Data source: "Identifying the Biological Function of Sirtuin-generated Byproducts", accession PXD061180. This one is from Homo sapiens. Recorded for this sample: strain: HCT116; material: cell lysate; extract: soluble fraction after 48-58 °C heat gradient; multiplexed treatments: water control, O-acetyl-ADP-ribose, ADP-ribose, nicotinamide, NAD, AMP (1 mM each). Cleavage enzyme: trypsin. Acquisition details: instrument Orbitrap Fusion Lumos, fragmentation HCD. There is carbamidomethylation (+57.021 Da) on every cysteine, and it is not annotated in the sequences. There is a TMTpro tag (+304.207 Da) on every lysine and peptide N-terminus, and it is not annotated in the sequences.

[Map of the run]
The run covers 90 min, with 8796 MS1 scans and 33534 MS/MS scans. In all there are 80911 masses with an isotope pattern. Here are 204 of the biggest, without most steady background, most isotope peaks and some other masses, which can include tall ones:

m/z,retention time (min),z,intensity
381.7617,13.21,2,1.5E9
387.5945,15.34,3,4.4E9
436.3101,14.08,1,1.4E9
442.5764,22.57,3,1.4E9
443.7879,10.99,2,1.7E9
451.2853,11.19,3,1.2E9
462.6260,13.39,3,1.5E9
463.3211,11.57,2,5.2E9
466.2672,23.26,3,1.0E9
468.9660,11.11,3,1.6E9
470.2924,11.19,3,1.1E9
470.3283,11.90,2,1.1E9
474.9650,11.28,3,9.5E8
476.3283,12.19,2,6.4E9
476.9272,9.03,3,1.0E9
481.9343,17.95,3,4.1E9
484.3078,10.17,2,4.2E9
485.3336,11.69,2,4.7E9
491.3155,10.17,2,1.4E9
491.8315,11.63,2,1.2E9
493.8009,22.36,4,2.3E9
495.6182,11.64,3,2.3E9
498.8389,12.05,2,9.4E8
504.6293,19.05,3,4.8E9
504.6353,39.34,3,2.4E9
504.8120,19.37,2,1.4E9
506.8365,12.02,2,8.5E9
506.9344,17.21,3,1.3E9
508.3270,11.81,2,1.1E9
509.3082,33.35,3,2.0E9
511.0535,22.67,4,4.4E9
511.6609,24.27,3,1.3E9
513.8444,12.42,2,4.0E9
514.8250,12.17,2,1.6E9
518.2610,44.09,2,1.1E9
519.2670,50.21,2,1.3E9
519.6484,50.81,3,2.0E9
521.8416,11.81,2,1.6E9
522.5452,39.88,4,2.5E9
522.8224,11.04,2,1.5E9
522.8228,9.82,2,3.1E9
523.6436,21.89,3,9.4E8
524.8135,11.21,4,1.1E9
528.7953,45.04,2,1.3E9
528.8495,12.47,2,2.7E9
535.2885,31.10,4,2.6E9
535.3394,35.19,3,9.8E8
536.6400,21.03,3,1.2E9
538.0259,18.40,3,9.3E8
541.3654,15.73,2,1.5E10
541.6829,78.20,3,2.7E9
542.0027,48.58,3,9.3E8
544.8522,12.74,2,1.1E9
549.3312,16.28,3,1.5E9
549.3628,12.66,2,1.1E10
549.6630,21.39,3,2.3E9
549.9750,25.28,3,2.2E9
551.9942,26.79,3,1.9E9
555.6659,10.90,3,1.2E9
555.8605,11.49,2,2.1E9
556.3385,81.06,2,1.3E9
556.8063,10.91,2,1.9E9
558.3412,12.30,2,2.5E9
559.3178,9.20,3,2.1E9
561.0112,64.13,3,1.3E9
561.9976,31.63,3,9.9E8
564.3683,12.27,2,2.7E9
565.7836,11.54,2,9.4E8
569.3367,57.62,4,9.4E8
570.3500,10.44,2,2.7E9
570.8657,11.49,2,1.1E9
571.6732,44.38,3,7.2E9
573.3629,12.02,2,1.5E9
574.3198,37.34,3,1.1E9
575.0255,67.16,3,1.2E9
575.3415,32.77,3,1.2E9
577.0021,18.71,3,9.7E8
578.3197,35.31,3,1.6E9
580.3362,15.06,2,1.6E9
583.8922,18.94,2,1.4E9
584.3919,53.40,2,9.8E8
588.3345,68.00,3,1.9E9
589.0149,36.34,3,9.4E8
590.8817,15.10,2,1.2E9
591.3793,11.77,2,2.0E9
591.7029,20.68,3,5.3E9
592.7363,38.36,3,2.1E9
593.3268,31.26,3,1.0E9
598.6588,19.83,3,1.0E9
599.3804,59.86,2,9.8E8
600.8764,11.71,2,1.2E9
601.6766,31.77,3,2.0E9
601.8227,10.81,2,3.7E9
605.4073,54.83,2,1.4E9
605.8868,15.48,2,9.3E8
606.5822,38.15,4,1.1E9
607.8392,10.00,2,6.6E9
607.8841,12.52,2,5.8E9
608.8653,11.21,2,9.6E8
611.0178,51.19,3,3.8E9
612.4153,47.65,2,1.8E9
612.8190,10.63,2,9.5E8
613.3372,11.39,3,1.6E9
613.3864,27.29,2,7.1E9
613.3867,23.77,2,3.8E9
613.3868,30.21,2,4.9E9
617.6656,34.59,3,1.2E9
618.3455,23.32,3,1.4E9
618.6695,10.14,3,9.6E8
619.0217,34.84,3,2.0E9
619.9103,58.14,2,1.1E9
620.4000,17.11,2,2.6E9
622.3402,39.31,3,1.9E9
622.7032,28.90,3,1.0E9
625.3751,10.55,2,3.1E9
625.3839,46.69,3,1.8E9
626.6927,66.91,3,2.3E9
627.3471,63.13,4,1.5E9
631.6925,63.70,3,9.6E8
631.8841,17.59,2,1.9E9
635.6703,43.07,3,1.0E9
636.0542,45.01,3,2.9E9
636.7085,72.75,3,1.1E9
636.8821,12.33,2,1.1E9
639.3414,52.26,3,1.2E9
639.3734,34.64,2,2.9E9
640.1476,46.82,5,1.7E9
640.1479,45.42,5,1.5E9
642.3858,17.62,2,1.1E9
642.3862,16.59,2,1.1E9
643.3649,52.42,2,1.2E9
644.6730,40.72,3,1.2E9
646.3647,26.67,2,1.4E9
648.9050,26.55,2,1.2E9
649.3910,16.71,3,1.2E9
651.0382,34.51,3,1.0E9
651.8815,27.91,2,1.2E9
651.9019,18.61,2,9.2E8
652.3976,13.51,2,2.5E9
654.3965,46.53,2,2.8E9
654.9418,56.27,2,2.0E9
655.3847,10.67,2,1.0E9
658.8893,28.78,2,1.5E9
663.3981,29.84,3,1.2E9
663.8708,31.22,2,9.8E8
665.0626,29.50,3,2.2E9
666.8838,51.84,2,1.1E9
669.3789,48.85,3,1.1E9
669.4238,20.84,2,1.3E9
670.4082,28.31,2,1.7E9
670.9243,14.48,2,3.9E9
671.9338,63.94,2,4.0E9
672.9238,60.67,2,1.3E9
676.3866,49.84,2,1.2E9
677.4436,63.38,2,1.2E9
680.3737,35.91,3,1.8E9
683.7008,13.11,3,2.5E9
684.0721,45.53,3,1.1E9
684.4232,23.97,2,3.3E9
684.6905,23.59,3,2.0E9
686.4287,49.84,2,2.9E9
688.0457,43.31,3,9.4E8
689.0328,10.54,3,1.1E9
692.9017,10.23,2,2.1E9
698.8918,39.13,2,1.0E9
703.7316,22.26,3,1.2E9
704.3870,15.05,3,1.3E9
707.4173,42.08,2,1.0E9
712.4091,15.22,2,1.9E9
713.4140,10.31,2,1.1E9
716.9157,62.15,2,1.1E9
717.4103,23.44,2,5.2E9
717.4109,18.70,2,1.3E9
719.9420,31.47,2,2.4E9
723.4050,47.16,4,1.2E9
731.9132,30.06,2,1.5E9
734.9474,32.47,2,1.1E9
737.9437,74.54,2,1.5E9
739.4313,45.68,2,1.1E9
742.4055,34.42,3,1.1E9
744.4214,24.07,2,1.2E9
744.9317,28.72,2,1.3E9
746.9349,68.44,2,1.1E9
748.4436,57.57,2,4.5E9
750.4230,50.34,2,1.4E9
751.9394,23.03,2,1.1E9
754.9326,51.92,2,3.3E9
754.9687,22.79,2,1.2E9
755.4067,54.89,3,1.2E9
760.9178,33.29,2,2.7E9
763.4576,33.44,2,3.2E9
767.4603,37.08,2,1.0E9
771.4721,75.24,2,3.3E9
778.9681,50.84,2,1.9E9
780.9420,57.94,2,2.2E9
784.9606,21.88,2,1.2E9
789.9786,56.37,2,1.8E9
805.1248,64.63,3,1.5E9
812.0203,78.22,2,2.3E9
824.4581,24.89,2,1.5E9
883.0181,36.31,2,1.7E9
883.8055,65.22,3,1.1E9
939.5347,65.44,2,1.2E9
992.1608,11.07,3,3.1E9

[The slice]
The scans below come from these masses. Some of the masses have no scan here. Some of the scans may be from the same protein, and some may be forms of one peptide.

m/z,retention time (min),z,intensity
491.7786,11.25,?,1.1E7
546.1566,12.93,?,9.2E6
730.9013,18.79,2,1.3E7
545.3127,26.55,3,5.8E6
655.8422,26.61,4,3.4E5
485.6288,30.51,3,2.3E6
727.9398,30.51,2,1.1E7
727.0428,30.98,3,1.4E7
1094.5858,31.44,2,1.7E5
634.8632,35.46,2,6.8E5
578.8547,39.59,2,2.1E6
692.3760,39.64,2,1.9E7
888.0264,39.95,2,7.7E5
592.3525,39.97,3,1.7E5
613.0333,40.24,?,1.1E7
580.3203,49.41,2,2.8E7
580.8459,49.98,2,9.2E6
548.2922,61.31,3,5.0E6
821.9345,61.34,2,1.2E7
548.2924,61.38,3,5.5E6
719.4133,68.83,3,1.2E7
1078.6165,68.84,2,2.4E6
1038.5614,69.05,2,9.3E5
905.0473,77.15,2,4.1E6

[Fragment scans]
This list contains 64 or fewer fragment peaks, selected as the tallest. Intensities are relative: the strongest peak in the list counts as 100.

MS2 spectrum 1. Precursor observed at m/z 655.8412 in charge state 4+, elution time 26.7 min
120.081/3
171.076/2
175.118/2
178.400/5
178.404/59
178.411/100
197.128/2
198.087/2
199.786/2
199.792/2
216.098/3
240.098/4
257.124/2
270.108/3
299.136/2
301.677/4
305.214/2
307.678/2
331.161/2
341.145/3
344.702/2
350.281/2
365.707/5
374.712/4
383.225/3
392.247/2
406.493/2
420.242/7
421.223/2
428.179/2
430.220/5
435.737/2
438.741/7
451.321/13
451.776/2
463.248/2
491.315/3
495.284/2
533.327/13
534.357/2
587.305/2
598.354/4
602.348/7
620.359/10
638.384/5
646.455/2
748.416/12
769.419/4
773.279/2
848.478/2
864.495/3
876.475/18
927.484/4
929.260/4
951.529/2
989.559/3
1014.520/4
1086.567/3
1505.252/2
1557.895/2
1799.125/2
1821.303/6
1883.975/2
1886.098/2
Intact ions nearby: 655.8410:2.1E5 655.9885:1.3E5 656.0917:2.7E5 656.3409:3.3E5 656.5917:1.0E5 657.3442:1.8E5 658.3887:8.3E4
Sequence: DLSQQISTAGTEASGTGNM(ox)K
P(correct): 99%
From: Glycogen phosphorylase, brain form (PYGB, P11216)
Identified fragments:
120.081/3 [none]
171.076/2 [none]
175.118/2 [none]
178.400/5 [none]
178.404/59 [none]
178.411/100 [none]
197.128/2 [none]
198.087/2 [internal-ASG-H2O]
199.786/2 [none]
199.792/2 [none]
216.098/3 [internal-ASG]
240.098/4 [none]
257.124/2 [none]
270.108/3 [none]
299.136/2 [none]
301.677/4 [none]
305.214/2 [whole tag]
307.678/2 [none]
331.161/2 [internal-TAGT]
341.145/3 [none]
344.702/2 [none]
350.281/2 [none]
365.707/5 [none]
374.712/4 [none]
383.225/3 [none]
392.247/2 [a1]
406.493/2 [none]
420.242/7 [b1]
421.223/2 [none]
428.179/2 [none]
430.220/5 [none]
435.737/2 [y5^2+]
438.741/7 [none]
451.321/13 [y1]
451.776/2 [none]
463.248/2 [none]
491.315/3 [none]
495.284/2 [none]
533.327/13 [b2]
534.357/2 [y2-CH4SO]
587.305/2 [none]
598.354/4 [y2]
602.348/7 [b3-H2O]
620.359/10 [b3]
638.384/5 [none]
646.455/2 [none]
748.416/12 [b4]
769.419/4 [y4]
773.279/2 [none]
848.478/2 [a5]
864.495/3 [none]
876.475/18 [b5]
927.484/4 [y6]
929.260/4 [none]
951.529/2 [none]
989.559/3 [b6]
1014.520/4 [y7]
1086.567/3 [none]
1505.252/2 [none]
1557.895/2 [none]
1799.125/2 [none]
1821.303/6 [none]
1883.975/2 [none]
1886.098/2 [none]

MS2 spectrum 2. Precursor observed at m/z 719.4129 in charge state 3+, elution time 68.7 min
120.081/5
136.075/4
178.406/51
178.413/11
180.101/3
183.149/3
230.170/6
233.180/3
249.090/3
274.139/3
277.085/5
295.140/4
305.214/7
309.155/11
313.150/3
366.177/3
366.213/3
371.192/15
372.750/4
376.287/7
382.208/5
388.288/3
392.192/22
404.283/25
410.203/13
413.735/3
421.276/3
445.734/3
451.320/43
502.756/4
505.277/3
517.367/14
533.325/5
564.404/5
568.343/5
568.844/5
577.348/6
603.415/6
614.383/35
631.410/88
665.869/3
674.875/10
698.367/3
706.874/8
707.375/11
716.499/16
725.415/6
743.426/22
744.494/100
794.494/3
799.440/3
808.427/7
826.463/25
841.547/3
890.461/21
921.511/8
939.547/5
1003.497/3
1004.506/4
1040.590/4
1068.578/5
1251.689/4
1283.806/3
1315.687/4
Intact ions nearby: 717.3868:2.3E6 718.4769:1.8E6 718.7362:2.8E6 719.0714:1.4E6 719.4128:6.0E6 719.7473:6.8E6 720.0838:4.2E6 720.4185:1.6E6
Sequence: VLNLPPNTIM(ox)EYK
P(correct): 99%
From: Eukaryotic translation initiation factor 4E type 2 (EIF4E2, O60573)
Identified fragments:
120.081/5 [none]
136.075/4 [immonium Y]
178.406/51 [none]
178.413/11 [none]
180.101/3 [none]
183.149/3 [none]
230.170/6 [none]
233.180/3 [none]
249.090/3 [internal-M(ox)E-CO]
274.139/3 [none]
277.085/5 [internal-M(ox)E]
295.140/4 [internal-PNT-H2O]
305.214/7 [whole tag]
309.155/11 [internal-PPN]
313.150/3 [internal-PNT]
366.177/3 [none]
366.213/3 [none]
371.192/15 [none]
372.750/4 [none]
376.287/7 [a1]
382.208/5 [none]
388.288/3 [none]
392.192/22 [none]
404.283/25 [b1]
410.203/13 [internal-PPNT]
413.735/3 [y4-CH4SO^2+]
421.276/3 [none]
445.734/3 [y4^2+]
451.320/43 [y1]
502.756/4 [none]
505.277/3 [none]
517.367/14 [b2]
533.325/5 [none]
564.404/5 [none]
568.343/5 [none]
568.844/5 [none]
577.348/6 [none]
603.415/6 [a3]
614.383/35 [y2]
631.410/88 [b3]
665.869/3 [none]
674.875/10 [y9-CH4SO^2+]
698.367/3 [y9-NH3^2+]
706.874/8 [y9^2+]
707.375/11 [y9^2+ isotope]
716.499/16 [a4]
725.415/6 [y3-H2O]
743.426/22 [y3]
744.494/100 [b4]
794.494/3 [none]
799.440/3 [none]
808.427/7 [none]
826.463/25 [y4-CH4SO]
841.547/3 [b5]
890.461/21 [y4]
921.511/8 [none]
939.547/5 [y5-CH4SO]
1003.497/3 [none]
1004.506/4 [none]
1040.590/4 [y6-CH4SO]
1068.578/5 [none]
1251.689/4 [y8-CH4SO]
1283.806/3 [none]
1315.687/4 [y8]

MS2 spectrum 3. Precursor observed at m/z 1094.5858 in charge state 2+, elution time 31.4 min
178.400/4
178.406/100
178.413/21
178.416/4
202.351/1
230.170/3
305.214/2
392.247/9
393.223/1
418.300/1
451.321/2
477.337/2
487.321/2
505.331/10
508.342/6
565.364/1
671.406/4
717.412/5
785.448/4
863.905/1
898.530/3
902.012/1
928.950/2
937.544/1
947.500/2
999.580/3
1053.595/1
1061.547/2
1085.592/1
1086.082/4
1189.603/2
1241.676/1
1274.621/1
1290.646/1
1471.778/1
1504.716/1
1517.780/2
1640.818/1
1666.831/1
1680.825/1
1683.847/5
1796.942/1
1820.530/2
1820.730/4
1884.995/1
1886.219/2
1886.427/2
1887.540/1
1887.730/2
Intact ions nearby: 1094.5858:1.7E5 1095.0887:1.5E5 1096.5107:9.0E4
Sequence: SIPDTENQTLNYGK
P(correct): 99%
From: Sickle tail protein homolog (KIAA1217, Q5T5P2)
Identified fragments:
178.400/4 [none]
178.406/100 [none]
178.413/21 [none]
178.416/4 [none]
202.351/1 [none]
230.170/3 [none]
305.214/2 [whole tag]
392.247/9 [b1]
393.223/1 [none]
418.300/1 [none]
451.321/2 [y1]
477.337/2 [a2]
487.321/2 [b2-H2O]
505.331/10 [b2]
508.342/6 [y2]
565.364/1 [none]
671.406/4 [y3]
717.412/5 [b4]
785.448/4 [y4]
863.905/1 [none]
898.530/3 [y5]
902.012/1 [none]
928.950/2 [none]
937.544/1 [none]
947.500/2 [b6]
999.580/3 [y6]
1053.595/1 [none]
1061.547/2 [b7]
1085.592/1 [prec-H2O^2+]
1086.082/4 [prec-NH3^2+]
1189.603/2 [b8]
1241.676/1 [y8]
1274.621/1 [none]
1290.646/1 [b9]
1471.778/1 [y10]
1504.716/1 [none]
1517.780/2 [b11]
1640.818/1 [none]
1666.831/1 [y12-NH3]
1680.825/1 [b12]
1683.847/5 [y12]
1796.942/1 [y13]
1820.530/2 [none]
1820.730/4 [none]
1884.995/1 [none]
1886.219/2 [none]
1886.427/2 [none]
1887.540/1 [none]
1887.730/2 [none]

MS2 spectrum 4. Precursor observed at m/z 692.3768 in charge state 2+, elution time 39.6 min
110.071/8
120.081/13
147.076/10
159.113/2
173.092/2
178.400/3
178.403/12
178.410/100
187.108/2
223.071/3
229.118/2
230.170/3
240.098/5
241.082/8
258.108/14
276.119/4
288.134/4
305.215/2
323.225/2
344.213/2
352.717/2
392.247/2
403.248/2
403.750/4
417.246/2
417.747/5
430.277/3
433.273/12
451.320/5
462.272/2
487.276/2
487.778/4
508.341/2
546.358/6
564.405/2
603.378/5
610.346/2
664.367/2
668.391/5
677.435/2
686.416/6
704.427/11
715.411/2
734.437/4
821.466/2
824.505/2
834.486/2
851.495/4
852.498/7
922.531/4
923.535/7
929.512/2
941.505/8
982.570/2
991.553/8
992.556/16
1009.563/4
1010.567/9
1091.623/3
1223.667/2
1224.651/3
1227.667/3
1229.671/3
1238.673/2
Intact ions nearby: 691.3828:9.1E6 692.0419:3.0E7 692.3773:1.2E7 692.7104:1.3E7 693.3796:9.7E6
Sequence: QIGTFASVEQ
P(correct): 99%
From: Eukaryotic translation initiation factor 4E type 2 (EIF4E2, O60573)
Identified fragments:
110.071/8 [none]
120.081/13 [immonium F]
147.076/10 [y1]
159.113/2 [none]
173.092/2 [none]
178.400/3 [none]
178.403/12 [none]
178.410/100 [none]
187.108/2 [none]
223.071/3 [none]
229.118/2 [none]
230.170/3 [none]
240.098/5 [none]
241.082/8 [none]
258.108/14 [y2-H2O]
276.119/4 [y2]
288.134/4 [none]
305.215/2 [whole tag]
323.225/2 [none]
344.213/2 [none]
352.717/2 [none]
392.247/2 [none]
403.248/2 [none]
403.750/4 [none]
417.246/2 [none]
417.747/5 [none]
430.277/3 [none]
433.273/12 [b1]
451.320/5 [none]
462.272/2 [none]
487.276/2 [none]
487.778/4 [none]
508.341/2 [none]
546.358/6 [b2]
564.405/2 [none]
603.378/5 [b3]
610.346/2 [none]
664.367/2 [none]
668.391/5 [none]
677.435/2 [none]
686.416/6 [b4-H2O]
704.427/11 [b4]
715.411/2 [none]
734.437/4 [none]
821.466/2 [none]
824.505/2 [none]
834.486/2 [none]
851.495/4 [b5]
852.498/7 [none]
922.531/4 [b6]
923.535/7 [none]
929.512/2 [none]
941.505/8 [none]
982.570/2 [none]
991.553/8 [b7-H2O]
992.556/16 [none]
1009.563/4 [b7]
1010.567/9 [none]
1091.623/3 [none]
1223.667/2 [none]
1224.651/3 [none]
1227.667/3 [none]
1229.671/3 [none]
1238.673/2 [none]

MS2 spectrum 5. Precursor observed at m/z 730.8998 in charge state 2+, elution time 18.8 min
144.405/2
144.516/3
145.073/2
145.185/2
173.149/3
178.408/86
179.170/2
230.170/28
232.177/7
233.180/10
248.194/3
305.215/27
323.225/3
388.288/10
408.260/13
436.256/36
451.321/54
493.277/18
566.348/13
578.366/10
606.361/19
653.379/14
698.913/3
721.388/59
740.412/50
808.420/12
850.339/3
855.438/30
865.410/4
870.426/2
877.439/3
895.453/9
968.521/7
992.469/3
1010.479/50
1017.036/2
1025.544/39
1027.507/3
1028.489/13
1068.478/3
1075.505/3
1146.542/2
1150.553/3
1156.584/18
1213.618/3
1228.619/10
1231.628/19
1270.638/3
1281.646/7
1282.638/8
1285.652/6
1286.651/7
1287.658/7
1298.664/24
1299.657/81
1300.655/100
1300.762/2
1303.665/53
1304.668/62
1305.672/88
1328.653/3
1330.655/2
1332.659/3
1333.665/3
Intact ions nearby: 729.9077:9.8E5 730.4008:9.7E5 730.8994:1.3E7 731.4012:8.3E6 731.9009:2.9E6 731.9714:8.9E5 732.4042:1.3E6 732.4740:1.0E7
Sequence: MGIDSSDK
P(correct): 99%
From: Lysophosphatidic acid phosphatase type 6 (ACP6, Q9NPH0)
Identified fragments:
144.405/2 [none]
144.516/3 [none]
145.073/2 [none]
145.185/2 [none]
173.149/3 [none]
178.408/86 [none]
179.170/2 [none]
230.170/28 [none]
232.177/7 [none]
233.180/10 [none]
248.194/3 [none]
305.215/27 [whole tag]
323.225/3 [none]
388.288/10 [none]
408.260/13 [a1]
436.256/36 [b1]
451.321/54 [y1]
493.277/18 [b2]
566.348/13 [y2]
578.366/10 [a3]
606.361/19 [b3]
653.379/14 [y3]
698.913/3 [none]
721.388/59 [b4]
740.412/50 [y4]
808.420/12 [b5]
850.339/3 [none]
855.438/30 [y5]
865.410/4 [none]
870.426/2 [none]
877.439/3 [b6-H2O]
895.453/9 [b6]
968.521/7 [y6]
992.469/3 [b7-H2O]
1010.479/50 [b7]
1017.036/2 [none]
1025.544/39 [y7]
1027.507/3 [none]
1028.489/13 [none]
1068.478/3 [none]
1075.505/3 [none]
1146.542/2 [none]
1150.553/3 [none]
1156.584/18 [none]
1213.618/3 [none]
1228.619/10 [none]
1231.628/19 [none]
1270.638/3 [none]
1281.646/7 [none]
1282.638/8 [none]
1285.652/6 [none]
1286.651/7 [none]
1287.658/7 [none]
1298.664/24 [none]
1299.657/81 [none]
1300.655/100 [none]
1300.762/2 [none]
1303.665/53 [none]
1304.668/62 [none]
1305.672/88 [none]
1328.653/3 [none]
1330.655/2 [none]
1332.659/3 [none]
1333.665/3 [none]

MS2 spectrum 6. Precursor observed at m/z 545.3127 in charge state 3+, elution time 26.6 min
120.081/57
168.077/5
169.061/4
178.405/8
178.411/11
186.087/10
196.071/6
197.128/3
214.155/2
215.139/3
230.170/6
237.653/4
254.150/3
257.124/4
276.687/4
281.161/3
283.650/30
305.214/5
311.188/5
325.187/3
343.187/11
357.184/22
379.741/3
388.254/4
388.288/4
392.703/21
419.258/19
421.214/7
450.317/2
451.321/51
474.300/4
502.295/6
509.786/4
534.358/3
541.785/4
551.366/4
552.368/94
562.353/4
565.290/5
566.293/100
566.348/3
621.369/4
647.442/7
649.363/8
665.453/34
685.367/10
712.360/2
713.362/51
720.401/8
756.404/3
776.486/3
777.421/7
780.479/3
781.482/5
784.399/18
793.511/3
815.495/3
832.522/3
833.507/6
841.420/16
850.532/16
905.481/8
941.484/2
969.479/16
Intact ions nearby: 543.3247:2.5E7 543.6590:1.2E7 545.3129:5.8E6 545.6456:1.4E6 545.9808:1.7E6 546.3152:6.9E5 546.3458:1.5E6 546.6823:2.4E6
Sequence: GGM(ox)FAGQLTK
P(correct): 99%
From: Lysophosphatidic acid phosphatase type 6 (ACP6, Q9NPH0)
Identified fragments:
120.081/57 [immonium F]
168.077/5 [none]
169.061/4 [none]
178.405/8 [none]
178.411/11 [none]
186.087/10 [internal-GQ]
196.071/6 [none]
197.128/3 [internal-LT-H2O]
214.155/2 [none]
215.139/3 [internal-LT]
230.170/6 [none]
237.653/4 [none]
254.150/3 [none]
257.124/4 [internal-AGQ]
276.687/4 [y2^2+]
281.161/3 [none]
283.650/30 [none]
305.214/5 [whole tag]
311.188/5 [none]
325.187/3 [none]
343.187/11 [none]
357.184/22 [none]
379.741/3 [none]
388.254/4 [y4-H2O^2+]
388.288/4 [none]
392.703/21 [none]
419.258/19 [b2]
421.214/7 [none]
450.317/2 [none]
451.321/51 [y1]
474.300/4 [none]
502.295/6 [b3-CH4SO]
509.786/4 [none]
534.358/3 [y2-H2O]
541.785/4 [none]
551.366/4 [none]
552.368/94 [y2]
562.353/4 [none]
565.290/5 [none]
566.293/100 [b3]
566.348/3 [none]
621.369/4 [none]
647.442/7 [y3-H2O]
649.363/8 [b4-CH4SO]
665.453/34 [y3]
685.367/10 [a4]
712.360/2 [none]
713.362/51 [b4]
720.401/8 [b5-CH4SO]
756.404/3 [a5]
776.486/3 [y4-NH3]
777.421/7 [b6-CH4SO]
780.479/3 [none]
781.482/5 [none]
784.399/18 [b5]
793.511/3 [y4]
815.495/3 [none]
832.522/3 [y5-H2O]
833.507/6 [y5-NH3]
841.420/16 [b6]
850.532/16 [y5]
905.481/8 [b7-CH4SO]
941.484/2 [a7]
969.479/16 [b7]

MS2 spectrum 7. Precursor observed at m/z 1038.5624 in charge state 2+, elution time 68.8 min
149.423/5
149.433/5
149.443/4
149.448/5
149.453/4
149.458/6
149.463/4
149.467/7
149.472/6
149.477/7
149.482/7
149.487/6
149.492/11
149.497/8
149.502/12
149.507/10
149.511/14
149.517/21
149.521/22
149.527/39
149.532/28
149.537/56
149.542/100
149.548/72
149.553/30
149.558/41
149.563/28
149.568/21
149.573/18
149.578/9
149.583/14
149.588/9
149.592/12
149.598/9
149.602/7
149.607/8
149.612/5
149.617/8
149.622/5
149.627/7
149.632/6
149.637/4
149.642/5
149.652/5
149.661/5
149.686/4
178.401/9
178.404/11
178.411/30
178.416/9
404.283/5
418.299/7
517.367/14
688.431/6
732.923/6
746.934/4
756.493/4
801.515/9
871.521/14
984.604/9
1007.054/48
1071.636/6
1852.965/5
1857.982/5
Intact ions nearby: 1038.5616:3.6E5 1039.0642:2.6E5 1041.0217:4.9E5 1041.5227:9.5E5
Sequence: VIPAADLSQQISTAGTEA
P(correct): 70%
From: Glycogen phosphorylase, brain form (PYGB, P11216), if the peptide is right
Identified fragments:
149.423/5 [none]
149.433/5 [none]
149.443/4 [none]
149.448/5 [none]
149.453/4 [none]
149.458/6 [none]
149.463/4 [none]
149.467/7 [none]
149.472/6 [none]
149.477/7 [none]
149.482/7 [none]
149.487/6 [none]
149.492/11 [none]
149.497/8 [none]
149.502/12 [none]
149.507/10 [none]
149.511/14 [none]
149.517/21 [none]
149.521/22 [none]
149.527/39 [none]
149.532/28 [none]
149.537/56 [none]
149.542/100 [none]
149.548/72 [none]
149.553/30 [none]
149.558/41 [none]
149.563/28 [none]
149.568/21 [none]
149.573/18 [none]
149.578/9 [none]
149.583/14 [none]
149.588/9 [none]
149.592/12 [none]
149.598/9 [none]
149.602/7 [none]
149.607/8 [none]
149.612/5 [none]
149.617/8 [none]
149.622/5 [none]
149.627/7 [none]
149.632/6 [none]
149.637/4 [none]
149.642/5 [none]
149.652/5 [none]
149.661/5 [none]
149.686/4 [none]
178.401/9 [none]
178.404/11 [none]
178.411/30 [none]
178.416/9 [none]
404.283/5 [b1]
418.299/7 [none]
517.367/14 [b2]
688.431/6 [none]
732.923/6 [none]
746.934/4 [none]
756.493/4 [b5]
801.515/9 [none]
871.521/14 [b6]
984.604/9 [b7]
1007.054/48 [none]
1071.636/6 [b8]
1852.965/5 [none]
1857.982/5 [none]

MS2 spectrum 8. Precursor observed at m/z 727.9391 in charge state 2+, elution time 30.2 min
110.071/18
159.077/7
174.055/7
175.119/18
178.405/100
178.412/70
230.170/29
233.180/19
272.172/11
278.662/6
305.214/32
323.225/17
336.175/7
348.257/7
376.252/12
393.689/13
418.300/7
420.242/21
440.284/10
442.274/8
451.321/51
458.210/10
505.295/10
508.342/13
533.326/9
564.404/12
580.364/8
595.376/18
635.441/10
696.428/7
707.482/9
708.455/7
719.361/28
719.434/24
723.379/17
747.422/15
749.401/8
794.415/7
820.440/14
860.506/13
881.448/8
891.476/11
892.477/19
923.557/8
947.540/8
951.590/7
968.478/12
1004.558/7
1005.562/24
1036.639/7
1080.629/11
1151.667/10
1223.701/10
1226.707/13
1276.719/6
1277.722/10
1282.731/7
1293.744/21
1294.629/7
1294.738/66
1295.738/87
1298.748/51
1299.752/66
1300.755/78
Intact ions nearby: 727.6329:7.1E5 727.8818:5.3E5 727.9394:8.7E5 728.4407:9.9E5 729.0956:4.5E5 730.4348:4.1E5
Sequence: AELEISGK
P(correct): 90%
From: Sickle tail protein homolog (KIAA1217, Q5T5P2) (or a close relative)
Identified fragments:
110.071/18 [none]
159.077/7 [none]
174.055/7 [none]
175.119/18 [none]
178.405/100 [none]
178.412/70 [none]
230.170/29 [none]
233.180/19 [none]
272.172/11 [none]
278.662/6 [none]
305.214/32 [whole tag]
323.225/17 [none]
336.175/7 [none]
348.257/7 [a1]
376.252/12 [b1]
393.689/13 [none]
418.300/7 [none]
420.242/21 [none]
440.284/10 [none]
442.274/8 [none]
451.321/51 [y1]
458.210/10 [none]
505.295/10 [b2]
508.342/13 [y2]
533.326/9 [none]
564.404/12 [none]
580.364/8 [none]
595.376/18 [y3]
635.441/10 [none]
696.428/7 [none]
707.482/9 [none]
708.455/7 [y4]
719.361/28 [none]
719.434/24 [prec-NH3^2+]
723.379/17 [none]
747.422/15 [b4]
749.401/8 [none]
794.415/7 [none]
820.440/14 [none]
860.506/13 [b5]
881.448/8 [none]
891.476/11 [none]
892.477/19 [none]
923.557/8 [none]
947.540/8 [b6]
951.590/7 [none]
968.478/12 [none]
1004.558/7 [b7]
1005.562/24 [none]
1036.639/7 [none]
1080.629/11 [none]
1151.667/10 [none]
1223.701/10 [none]
1226.707/13 [none]
1276.719/6 [none]
1277.722/10 [none]
1282.731/7 [none]
1293.744/21 [none]
1294.629/7 [none]
1294.738/66 [none]
1295.738/87 [none]
1298.748/51 [none]
1299.752/66 [none]
1300.755/78 [none]

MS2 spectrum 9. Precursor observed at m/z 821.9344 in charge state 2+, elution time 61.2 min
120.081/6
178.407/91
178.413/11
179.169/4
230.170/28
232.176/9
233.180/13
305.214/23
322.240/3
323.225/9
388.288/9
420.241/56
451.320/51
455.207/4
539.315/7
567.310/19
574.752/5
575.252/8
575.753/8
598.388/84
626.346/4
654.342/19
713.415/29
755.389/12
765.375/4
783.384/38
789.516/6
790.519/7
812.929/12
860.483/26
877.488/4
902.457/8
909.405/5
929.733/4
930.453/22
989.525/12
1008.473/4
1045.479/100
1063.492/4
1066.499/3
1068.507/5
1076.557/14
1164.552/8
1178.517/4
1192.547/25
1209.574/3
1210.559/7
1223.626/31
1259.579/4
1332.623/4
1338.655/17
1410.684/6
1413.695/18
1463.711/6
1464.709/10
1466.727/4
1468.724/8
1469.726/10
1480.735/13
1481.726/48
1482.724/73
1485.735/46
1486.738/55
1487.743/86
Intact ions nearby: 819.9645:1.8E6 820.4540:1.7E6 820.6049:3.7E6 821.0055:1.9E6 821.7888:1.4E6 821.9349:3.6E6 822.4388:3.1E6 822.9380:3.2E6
Sequence: DFSEFDFK
P(correct): 99%
From: Ubiquitin conjugation factor E4 A (UBE4A, Q14139)
Identified fragments:
120.081/6 [immonium F]
178.407/91 [none]
178.413/11 [none]
179.169/4 [none]
230.170/28 [none]
232.176/9 [none]
233.180/13 [none]
305.214/23 [whole tag]
322.240/3 [none]
323.225/9 [none]
388.288/9 [none]
420.241/56 [b1]
451.320/51 [y1]
455.207/4 [none]
539.315/7 [a2]
567.310/19 [b2]
574.752/5 [none]
575.252/8 [none]
575.753/8 [none]
598.388/84 [y2]
626.346/4 [a3]
654.342/19 [b3]
713.415/29 [y3]
755.389/12 [a4]
765.375/4 [b4-H2O]
783.384/38 [b4]
789.516/6 [none]
790.519/7 [none]
812.929/12 [prec-H2O^2+]
860.483/26 [y4]
877.488/4 [none]
902.457/8 [a5]
909.405/5 [none]
929.733/4 [none]
930.453/22 [b5]
989.525/12 [y5]
1008.473/4 [none]
1045.479/100 [b6]
1063.492/4 [none]
1066.499/3 [none]
1068.507/5 [none]
1076.557/14 [y6]
1164.552/8 [a7]
1178.517/4 [none]
1192.547/25 [b7]
1209.574/3 [none]
1210.559/7 [none]
1223.626/31 [y7]
1259.579/4 [none]
1332.623/4 [none]
1338.655/17 [none]
1410.684/6 [none]
1413.695/18 [none]
1463.711/6 [none]
1464.709/10 [none]
1466.727/4 [none]
1468.724/8 [none]
1469.726/10 [none]
1480.735/13 [none]
1481.726/48 [none]
1482.724/73 [none]
1485.735/46 [none]
1486.738/55 [none]
1487.743/86 [none]

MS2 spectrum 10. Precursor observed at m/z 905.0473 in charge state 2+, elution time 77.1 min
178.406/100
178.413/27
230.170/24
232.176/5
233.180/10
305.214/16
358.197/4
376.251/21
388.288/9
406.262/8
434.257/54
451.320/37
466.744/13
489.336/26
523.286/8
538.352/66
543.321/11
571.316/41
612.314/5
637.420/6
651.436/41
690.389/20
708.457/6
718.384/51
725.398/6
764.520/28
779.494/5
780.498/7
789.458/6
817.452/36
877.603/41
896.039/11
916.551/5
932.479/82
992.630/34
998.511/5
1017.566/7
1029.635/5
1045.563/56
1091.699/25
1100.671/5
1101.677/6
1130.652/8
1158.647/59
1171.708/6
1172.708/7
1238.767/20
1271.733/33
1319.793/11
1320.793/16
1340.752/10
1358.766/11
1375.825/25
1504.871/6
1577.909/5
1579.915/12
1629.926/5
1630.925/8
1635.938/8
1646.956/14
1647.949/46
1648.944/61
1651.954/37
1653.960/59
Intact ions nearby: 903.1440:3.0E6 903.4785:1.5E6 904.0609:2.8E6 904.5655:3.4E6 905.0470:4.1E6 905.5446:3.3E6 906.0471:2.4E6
Sequence: ENRMPILISK
P(correct): 95%
From: Beta-2-syntrophin (SNTB2, Q13425)
Identified fragments:
178.406/100 [none]
178.413/27 [none]
230.170/24 [none]
232.176/5 [none]
233.180/10 [none]
305.214/16 [whole tag]
358.197/4 [none]
376.251/21 [none]
388.288/9 [none]
406.262/8 [a1]
434.257/54 [b1]
451.320/37 [y1]
466.744/13 [b5^2+]
489.336/26 [none]
523.286/8 [b6^2+]
538.352/66 [y2]
543.321/11 [none]
571.316/41 [b7-NH3^2+]
612.314/5 [none]
637.420/6 [none]
651.436/41 [y3]
690.389/20 [none]
708.457/6 [none]
718.384/51 [none]
725.398/6 [none]
764.520/28 [y4]
779.494/5 [none]
780.498/7 [none]
789.458/6 [none]
817.452/36 [none]
877.603/41 [y5]
896.039/11 [prec-H2O^2+]
916.551/5 [none]
932.479/82 [b5]
992.630/34 [none]
998.511/5 [none]
1017.566/7 [a6]
1029.635/5 [none]
1045.563/56 [b6]
1091.699/25 [none]
1100.671/5 [none]
1101.677/6 [none]
1130.652/8 [a7]
1158.647/59 [b7]
1171.708/6 [none]
1172.708/7 [none]
1238.767/20 [none]
1271.733/33 [b8]
1319.793/11 [none]
1320.793/16 [none]
1340.752/10 [b9-H2O]
1358.766/11 [b9]
1375.825/25 [y9]
1504.871/6 [none]
1577.909/5 [none]
1579.915/12 [none]
1629.926/5 [none]
1630.925/8 [none]
1635.938/8 [none]
1646.956/14 [none]
1647.949/46 [none]
1648.944/61 [none]
1651.954/37 [none]
1653.960/59 [none]

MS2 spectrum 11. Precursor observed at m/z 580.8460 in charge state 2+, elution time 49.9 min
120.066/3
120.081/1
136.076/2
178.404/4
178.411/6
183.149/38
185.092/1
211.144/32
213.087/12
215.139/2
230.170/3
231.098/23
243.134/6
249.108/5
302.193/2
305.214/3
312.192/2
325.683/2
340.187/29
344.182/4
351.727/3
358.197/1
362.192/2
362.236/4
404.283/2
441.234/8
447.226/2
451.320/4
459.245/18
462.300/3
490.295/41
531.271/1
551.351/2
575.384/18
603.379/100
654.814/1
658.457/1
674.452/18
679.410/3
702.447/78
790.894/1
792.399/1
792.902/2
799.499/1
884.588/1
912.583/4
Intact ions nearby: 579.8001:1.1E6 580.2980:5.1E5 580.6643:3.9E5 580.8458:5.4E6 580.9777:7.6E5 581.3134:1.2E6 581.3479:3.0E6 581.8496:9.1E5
Sequence: GQLVPLET
P(correct): 99%
From: Adenylate kinase isoenzyme 1 (AK1, P00568)
Identified fragments:
120.066/3 [y1]
120.081/1 [none]
136.076/2 [none]
178.404/4 [none]
178.411/6 [none]
183.149/38 [internal-PL-CO]
185.092/1 [none]
211.144/32 [internal-PL]
213.087/12 [none]
215.139/2 [internal-LE-CO]
230.170/3 [none]
231.098/23 [y2-H2O]
243.134/6 [internal-LE]
249.108/5 [y2]
302.193/2 [none]
305.214/3 [whole tag]
312.192/2 [none]
325.683/2 [none]
340.187/29 [internal-PLE]
344.182/4 [y3-H2O]
351.727/3 [none]
358.197/1 [none]
362.192/2 [y3]
362.236/4 [b1]
404.283/2 [none]
441.234/8 [y4-H2O]
447.226/2 [none]
451.320/4 [none]
459.245/18 [y4]
462.300/3 [a2]
490.295/41 [b2]
531.271/1 [none]
551.351/2 [none]
575.384/18 [a3]
603.379/100 [b3]
654.814/1 [none]
658.457/1 [none]
674.452/18 [a4]
679.410/3 [none]
702.447/78 [b4]
790.894/1 [none]
792.399/1 [none]
792.902/2 [none]
799.499/1 [b5]
884.588/1 [a6]
912.583/4 [b6]

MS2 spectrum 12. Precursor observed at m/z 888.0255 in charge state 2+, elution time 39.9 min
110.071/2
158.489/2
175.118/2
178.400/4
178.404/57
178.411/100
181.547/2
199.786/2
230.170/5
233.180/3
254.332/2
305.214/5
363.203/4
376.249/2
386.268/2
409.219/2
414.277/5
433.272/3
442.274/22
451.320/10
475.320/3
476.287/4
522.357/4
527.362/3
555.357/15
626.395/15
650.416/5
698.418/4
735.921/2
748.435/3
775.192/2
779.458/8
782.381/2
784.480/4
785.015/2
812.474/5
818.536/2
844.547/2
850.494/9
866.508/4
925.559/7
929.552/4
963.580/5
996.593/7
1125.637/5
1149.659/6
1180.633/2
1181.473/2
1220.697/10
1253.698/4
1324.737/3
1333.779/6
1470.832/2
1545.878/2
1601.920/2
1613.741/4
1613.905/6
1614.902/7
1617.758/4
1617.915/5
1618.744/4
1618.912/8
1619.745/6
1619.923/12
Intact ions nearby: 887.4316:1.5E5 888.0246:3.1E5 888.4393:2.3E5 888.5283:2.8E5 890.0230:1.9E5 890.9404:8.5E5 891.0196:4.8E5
Sequence: HIAWLAEQAK
P(correct): 99%
From: Beta-2-syntrophin (SNTB2, Q13425)
Identified fragments:
110.071/2 [immonium H]
158.489/2 [none]
175.118/2 [none]
178.400/4 [none]
178.404/57 [none]
178.411/100 [none]
181.547/2 [none]
199.786/2 [none]
230.170/5 [none]
233.180/3 [none]
254.332/2 [none]
305.214/5 [whole tag]
363.203/4 [none]
376.249/2 [none]
386.268/2 [none]
409.219/2 [none]
414.277/5 [a1]
433.272/3 [none]
442.274/22 [b1]
451.320/10 [y1]
475.320/3 [none]
476.287/4 [none]
522.357/4 [y2]
527.362/3 [a2]
555.357/15 [b2]
626.395/15 [b3]
650.416/5 [y3]
698.418/4 [none]
735.921/2 [none]
748.435/3 [none]
775.192/2 [none]
779.458/8 [y4]
782.381/2 [none]
784.480/4 [a4]
785.015/2 [none]
812.474/5 [b4]
818.536/2 [none]
844.547/2 [none]
850.494/9 [y5]
866.508/4 [none]
925.559/7 [b5]
929.552/4 [none]
963.580/5 [y6]
996.593/7 [b6]
1125.637/5 [b7]
1149.659/6 [y7]
1180.633/2 [none]
1181.473/2 [none]
1220.697/10 [y8]
1253.698/4 [b8]
1324.737/3 [b9]
1333.779/6 [y9]
1470.832/2 [none]
1545.878/2 [none]
1601.920/2 [none]
1613.741/4 [none]
1613.905/6 [none]
1614.902/7 [none]
1617.758/4 [none]
1617.915/5 [none]
1618.744/4 [none]
1618.912/8 [none]
1619.745/6 [none]
1619.923/12 [none]

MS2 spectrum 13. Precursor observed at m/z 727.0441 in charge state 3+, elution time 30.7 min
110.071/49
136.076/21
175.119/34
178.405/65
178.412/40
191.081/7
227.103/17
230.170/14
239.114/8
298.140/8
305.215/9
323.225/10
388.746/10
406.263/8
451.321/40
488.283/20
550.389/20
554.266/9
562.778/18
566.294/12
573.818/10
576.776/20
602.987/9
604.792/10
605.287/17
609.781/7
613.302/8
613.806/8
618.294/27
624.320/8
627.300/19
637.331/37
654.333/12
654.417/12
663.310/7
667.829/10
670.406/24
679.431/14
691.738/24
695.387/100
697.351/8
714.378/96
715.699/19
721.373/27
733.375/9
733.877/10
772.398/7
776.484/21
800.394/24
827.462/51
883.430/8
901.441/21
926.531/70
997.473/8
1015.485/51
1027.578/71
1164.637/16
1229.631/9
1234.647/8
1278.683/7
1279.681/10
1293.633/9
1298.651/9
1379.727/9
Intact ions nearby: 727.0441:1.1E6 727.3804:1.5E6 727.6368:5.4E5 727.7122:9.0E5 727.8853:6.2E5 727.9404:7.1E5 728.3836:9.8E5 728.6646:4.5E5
Sequence: TCAYTNHTVLPEALER
P(correct): 99%
From: Glycogen phosphorylase, brain form (PYGB, P11216) (or a close relative)
Identified fragments:
110.071/49 [immonium H]
136.076/21 [immonium Y]
175.119/34 [y1]
178.405/65 [none]
178.412/40 [none]
191.081/7 [none]
227.103/17 [internal-PE]
230.170/14 [none]
239.114/8 [internal-HT]
298.140/8 [internal-PEA]
305.215/9 [whole tag]
323.225/10 [none]
388.746/10 [none]
406.263/8 [b1]
451.321/40 [none]
488.283/20 [y4]
550.389/20 [none]
554.266/9 [none]
562.778/18 [none]
566.294/12 [b2]
573.818/10 [y10-H2O^2+]
576.776/20 [b7^2+]
602.987/9 [none]
604.792/10 [none]
605.287/17 [none]
609.781/7 [none]
613.302/8 [none]
613.806/8 [none]
618.294/27 [b8-H2O^2+]
624.320/8 [none]
627.300/19 [b8^2+]
637.331/37 [b3]
654.333/12 [none]
654.417/12 [none]
663.310/7 [none]
667.829/10 [b9-H2O^2+]
670.406/24 [none]
679.431/14 [none]
691.738/24 [none]
695.387/100 [none]
697.351/8 [y6-NH3]
714.378/96 [y6]
715.699/19 [none]
721.373/27 [prec-NH3^3+]
733.375/9 [b10^2+]
733.877/10 [b10^2+ isotope]
772.398/7 [a4]
776.484/21 [none]
800.394/24 [b4]
827.462/51 [y7]
883.430/8 [b5-H2O]
901.441/21 [b5]
926.531/70 [y8]
997.473/8 [b6-H2O]
1015.485/51 [b6]
1027.578/71 [y9]
1164.637/16 [y10]
1229.631/9 [none]
1234.647/8 [none]
1278.683/7 [y11]
1279.681/10 [y11 isotope]
1293.633/9 [none]
1298.651/9 [none]
1379.727/9 [y12]

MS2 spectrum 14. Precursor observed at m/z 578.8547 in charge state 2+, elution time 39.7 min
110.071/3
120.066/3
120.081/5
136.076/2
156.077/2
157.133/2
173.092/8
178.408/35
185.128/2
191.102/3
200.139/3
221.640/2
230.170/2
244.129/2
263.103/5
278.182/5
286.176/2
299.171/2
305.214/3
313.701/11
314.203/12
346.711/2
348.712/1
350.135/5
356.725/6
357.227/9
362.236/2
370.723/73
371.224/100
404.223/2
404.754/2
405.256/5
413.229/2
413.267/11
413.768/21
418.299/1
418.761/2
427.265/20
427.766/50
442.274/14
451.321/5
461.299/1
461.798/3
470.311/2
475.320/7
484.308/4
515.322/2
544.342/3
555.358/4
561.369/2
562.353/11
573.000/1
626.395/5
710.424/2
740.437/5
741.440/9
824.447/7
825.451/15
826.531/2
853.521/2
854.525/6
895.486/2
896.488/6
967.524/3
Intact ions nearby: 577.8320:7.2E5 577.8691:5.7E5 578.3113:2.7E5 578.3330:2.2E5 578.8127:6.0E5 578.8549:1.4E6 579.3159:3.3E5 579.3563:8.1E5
Sequence: HIANLLAT
P(correct): 99%
From: NAD-capped RNA hydrolase NUDT12 (NUDT12, Q9BQG2)
Identified fragments:
110.071/3 [immonium H]
120.066/3 [y1]
120.081/5 [none]
136.076/2 [none]
156.077/2 [none]
157.133/2 [none]
173.092/8 [y2-H2O]
178.408/35 [none]
185.128/2 [none]
191.102/3 [y2]
200.139/3 [none]
221.640/2 [none]
230.170/2 [none]
244.129/2 [none]
263.103/5 [none]
278.182/5 [none]
286.176/2 [y3-H2O]
299.171/2 [internal-IAN]
305.214/3 [whole tag]
313.701/11 [none]
314.203/12 [none]
346.711/2 [none]
348.712/1 [none]
350.135/5 [none]
356.725/6 [none]
357.227/9 [none]
362.236/2 [none]
370.723/73 [b4^2+]
371.224/100 [none]
404.223/2 [none]
404.754/2 [none]
405.256/5 [none]
413.229/2 [none]
413.267/11 [none]
413.768/21 [none]
418.299/1 [none]
418.761/2 [none]
427.265/20 [b5^2+]
427.766/50 [none]
442.274/14 [b1]
451.321/5 [none]
461.299/1 [none]
461.798/3 [none]
470.311/2 [none]
475.320/7 [none]
484.308/4 [none]
515.322/2 [none]
544.342/3 [none]
555.358/4 [b2]
561.369/2 [none]
562.353/11 [none]
573.000/1 [none]
626.395/5 [b3]
710.424/2 [none]
740.437/5 [b4]
741.440/9 [none]
824.447/7 [none]
825.451/15 [none]
826.531/2 [none]
853.521/2 [b5]
854.525/6 [none]
895.486/2 [none]
896.488/6 [none]
967.524/3 [none]

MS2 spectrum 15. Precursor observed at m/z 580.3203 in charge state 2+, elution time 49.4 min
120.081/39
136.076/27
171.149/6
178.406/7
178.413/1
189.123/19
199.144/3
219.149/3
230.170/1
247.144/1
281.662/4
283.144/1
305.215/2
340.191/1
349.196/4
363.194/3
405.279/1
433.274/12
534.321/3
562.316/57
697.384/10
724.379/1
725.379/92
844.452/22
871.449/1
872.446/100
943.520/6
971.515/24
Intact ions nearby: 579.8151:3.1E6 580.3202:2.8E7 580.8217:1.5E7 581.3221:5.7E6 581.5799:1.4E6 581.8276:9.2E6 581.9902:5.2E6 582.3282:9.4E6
Sequence: QEYFVVA
P(correct): 95%
From: Glycogen phosphorylase, brain form (PYGB, P11216) (or a close relative)
Identified fragments:
120.081/39 [immonium F]
136.076/27 [immonium Y]
171.149/6 [internal-VV-CO]
178.406/7 [none]
178.413/1 [none]
189.123/19 [y2]
199.144/3 [internal-VV]
219.149/3 [internal-FV-CO]
230.170/1 [none]
247.144/1 [internal-FV]
281.662/4 [none]
283.144/1 [none]
305.215/2 [whole tag]
340.191/1 [none]
349.196/4 [none]
363.194/3 [none]
405.279/1 [a1]
433.274/12 [b1]
534.321/3 [a2]
562.316/57 [b2]
697.384/10 [a3]
724.379/1 [none]
725.379/92 [b3]
844.452/22 [a4]
871.449/1 [none]
872.446/100 [b4]
943.520/6 [a5]
971.515/24 [b5]

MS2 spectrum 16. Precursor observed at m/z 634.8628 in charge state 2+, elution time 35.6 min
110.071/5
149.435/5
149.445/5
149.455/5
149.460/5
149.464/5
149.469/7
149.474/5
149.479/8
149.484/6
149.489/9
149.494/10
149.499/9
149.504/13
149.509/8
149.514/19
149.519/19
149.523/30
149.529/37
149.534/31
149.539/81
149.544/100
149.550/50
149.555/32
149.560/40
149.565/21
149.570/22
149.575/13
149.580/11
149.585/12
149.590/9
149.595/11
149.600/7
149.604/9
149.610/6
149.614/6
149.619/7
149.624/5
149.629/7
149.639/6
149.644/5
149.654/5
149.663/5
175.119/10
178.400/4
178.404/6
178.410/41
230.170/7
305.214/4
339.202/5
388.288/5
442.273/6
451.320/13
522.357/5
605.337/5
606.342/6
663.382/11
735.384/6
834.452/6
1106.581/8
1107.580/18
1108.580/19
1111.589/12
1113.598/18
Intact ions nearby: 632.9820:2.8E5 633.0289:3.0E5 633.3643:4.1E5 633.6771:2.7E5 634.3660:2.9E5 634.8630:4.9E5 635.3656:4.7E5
Sequence: VSDEVFIR
P(correct): 50%
From: Glycogen phosphorylase, brain form (PYGB, P11216), if the peptide is right
Identified fragments:
110.071/5 [none]
149.435/5 [none]
149.445/5 [none]
149.455/5 [none]
149.460/5 [none]
149.464/5 [none]
149.469/7 [none]
149.474/5 [none]
149.479/8 [none]
149.484/6 [none]
149.489/9 [none]
149.494/10 [none]
149.499/9 [none]
149.504/13 [none]
149.509/8 [none]
149.514/19 [none]
149.519/19 [none]
149.523/30 [none]
149.529/37 [none]
149.534/31 [none]
149.539/81 [none]
149.544/100 [none]
149.550/50 [none]
149.555/32 [none]
149.560/40 [none]
149.565/21 [none]
149.570/22 [none]
149.575/13 [none]
149.580/11 [none]
149.585/12 [none]
149.590/9 [none]
149.595/11 [none]
149.600/7 [none]
149.604/9 [none]
149.610/6 [none]
149.614/6 [none]
149.619/7 [none]
149.624/5 [none]
149.629/7 [none]
149.639/6 [none]
149.644/5 [none]
149.654/5 [none]
149.663/5 [none]
175.119/10 [y1]
178.400/4 [none]
178.404/6 [none]
178.410/41 [none]
230.170/7 [none]
305.214/4 [whole tag]
339.202/5 [none]
388.288/5 [none]
442.273/6 [none]
451.320/13 [none]
522.357/5 [none]
605.337/5 [none]
606.342/6 [b3]
663.382/11 [y5]
735.384/6 [b4]
834.452/6 [b5]
1106.581/8 [none]
1107.580/18 [none]
1108.580/19 [none]
1111.589/12 [none]
1113.598/18 [none]

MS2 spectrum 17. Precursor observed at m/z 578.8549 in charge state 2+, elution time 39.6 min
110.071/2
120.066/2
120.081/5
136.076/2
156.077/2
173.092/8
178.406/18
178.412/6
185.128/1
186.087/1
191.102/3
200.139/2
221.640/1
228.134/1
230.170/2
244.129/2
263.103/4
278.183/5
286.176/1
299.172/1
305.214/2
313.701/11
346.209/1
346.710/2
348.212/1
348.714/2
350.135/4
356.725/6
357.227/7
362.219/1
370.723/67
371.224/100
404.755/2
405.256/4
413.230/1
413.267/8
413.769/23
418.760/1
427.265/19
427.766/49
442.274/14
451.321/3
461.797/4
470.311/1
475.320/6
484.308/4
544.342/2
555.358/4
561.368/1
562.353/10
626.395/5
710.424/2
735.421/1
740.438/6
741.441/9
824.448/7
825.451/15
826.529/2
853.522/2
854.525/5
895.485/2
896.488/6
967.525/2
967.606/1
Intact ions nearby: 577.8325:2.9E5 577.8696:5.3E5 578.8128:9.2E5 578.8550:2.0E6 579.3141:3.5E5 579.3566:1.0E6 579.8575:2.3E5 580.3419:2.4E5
The same precursor as scan 14 and at about the same time. The peaks in common include that scan's b2, b3, b4, b4^2+, b5, b5^2+, y1 and y2.
Sequence: HIANLLAT
P(correct): 99%
From: NAD-capped RNA hydrolase NUDT12 (NUDT12, Q9BQG2)
Identified fragments:
110.071/2 [immonium H]
120.066/2 [y1]
120.081/5 [none]
136.076/2 [none]
156.077/2 [none]
173.092/8 [y2-H2O]
178.406/18 [none]
178.412/6 [none]
185.128/1 [none]
186.087/1 [none]
191.102/3 [y2]
200.139/2 [none]
221.640/1 [none]
228.134/1 [none]
230.170/2 [none]
244.129/2 [none]
263.103/4 [none]
278.183/5 [none]
286.176/1 [y3-H2O]
299.172/1 [internal-IAN]
305.214/2 [whole tag]
313.701/11 [none]
346.209/1 [none]
346.710/2 [none]
348.212/1 [none]
348.714/2 [none]
350.135/4 [none]
356.725/6 [none]
357.227/7 [none]
362.219/1 [none]
370.723/67 [b4^2+]
371.224/100 [none]
404.755/2 [none]
405.256/4 [none]
413.230/1 [none]
413.267/8 [none]
413.769/23 [none]
418.760/1 [none]
427.265/19 [b5^2+]
427.766/49 [none]
442.274/14 [b1]
451.321/3 [none]
461.797/4 [none]
470.311/1 [none]
475.320/6 [none]
484.308/4 [none]
544.342/2 [none]
555.358/4 [b2]
561.368/1 [none]
562.353/10 [none]
626.395/5 [b3]
710.424/2 [none]
735.421/1 [none]
740.438/6 [b4]
741.441/9 [none]
824.448/7 [none]
825.451/15 [none]
826.529/2 [none]
853.522/2 [b5]
854.525/5 [none]
895.485/2 [none]
896.488/6 [none]
967.525/2 [none]
967.606/1 [none]

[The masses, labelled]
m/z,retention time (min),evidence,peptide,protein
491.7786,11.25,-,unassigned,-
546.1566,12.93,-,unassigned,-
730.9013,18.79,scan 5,MGIDSSDK,ACP6
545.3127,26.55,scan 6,GGM(ox)FAGQLTK,ACP6
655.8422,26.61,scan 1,DLSQQISTAGTEASGTGNM(ox)K,PYGB
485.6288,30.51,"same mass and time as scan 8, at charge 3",AELEISGK,KIAA1217 (or a close relative)
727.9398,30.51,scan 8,AELEISGK,KIAA1217 (or a close relative)
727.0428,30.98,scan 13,TCAYTNHTVLPEALER,PYGB (or a close relative)
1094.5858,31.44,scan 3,SIPDTENQTLNYGK,KIAA1217
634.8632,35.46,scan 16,VSDEVFIR (uncertain),"PYGB, if the peptide is right"
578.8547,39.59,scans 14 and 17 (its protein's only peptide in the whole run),HIANLLAT,NUDT12 (rests on one peptide)
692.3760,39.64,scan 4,QIGTFASVEQ,EIF4E2
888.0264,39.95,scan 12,HIAWLAEQAK,SNTB2
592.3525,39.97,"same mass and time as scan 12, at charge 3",HIAWLAEQAK,SNTB2
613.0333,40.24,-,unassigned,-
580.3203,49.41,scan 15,QEYFVVA,PYGB (or a close relative)
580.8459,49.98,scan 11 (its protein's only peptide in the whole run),GQLVPLET,AK1 (rests on one peptide)
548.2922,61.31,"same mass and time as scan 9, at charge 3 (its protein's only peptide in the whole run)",DFSEFDFK,UBE4A (rests on one peptide)
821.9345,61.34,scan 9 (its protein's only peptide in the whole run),DFSEFDFK,UBE4A (rests on one peptide)
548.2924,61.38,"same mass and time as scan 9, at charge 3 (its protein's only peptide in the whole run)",DFSEFDFK,UBE4A (rests on one peptide)
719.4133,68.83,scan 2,VLNLPPNTIM(ox)EYK,EIF4E2
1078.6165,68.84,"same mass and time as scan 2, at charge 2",VLNLPPNTIM(ox)EYK,EIF4E2
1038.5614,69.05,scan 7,VIPAADLSQQISTAGTEA (uncertain),"PYGB, if the peptide is right"
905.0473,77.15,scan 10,ENRMPILISK,SNTB2

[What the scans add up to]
- Scans 1, 13 and 15: 3 peptides of Glycogen phosphorylase, brain form (PYGB, P11216). These scans cover residues 296-302, 372-387 and 662-681 of its 843 residues. 2 of the peptides could also come from a close relative. Scans 7 and 16 may belong here too.
- Scans 2 and 4: 2 peptides of Eukaryotic translation initiation factor 4E type 2 (EIF4E2, O60573). These scans cover residues 84-93 and 203-215 of its 245 residues.
- Scans 3 and 8: 2 peptides of Sickle tail protein homolog (KIAA1217, Q5T5P2). These scans cover residues 681-688 and 1292-1305 of its 1943 residues. 1 of the peptides could also come from a close relative.
- Scans 5 and 6: 2 peptides of Lysophosphatidic acid phosphatase type 6 (ACP6, Q9NPH0). These scans cover residues 117-126 and 239-246 of its 428 residues.
- Scans 10 and 12: 2 peptides of Beta-2-syntrophin (SNTB2, Q13425). These scans cover residues 135-144 and 328-337 of its 540 residues.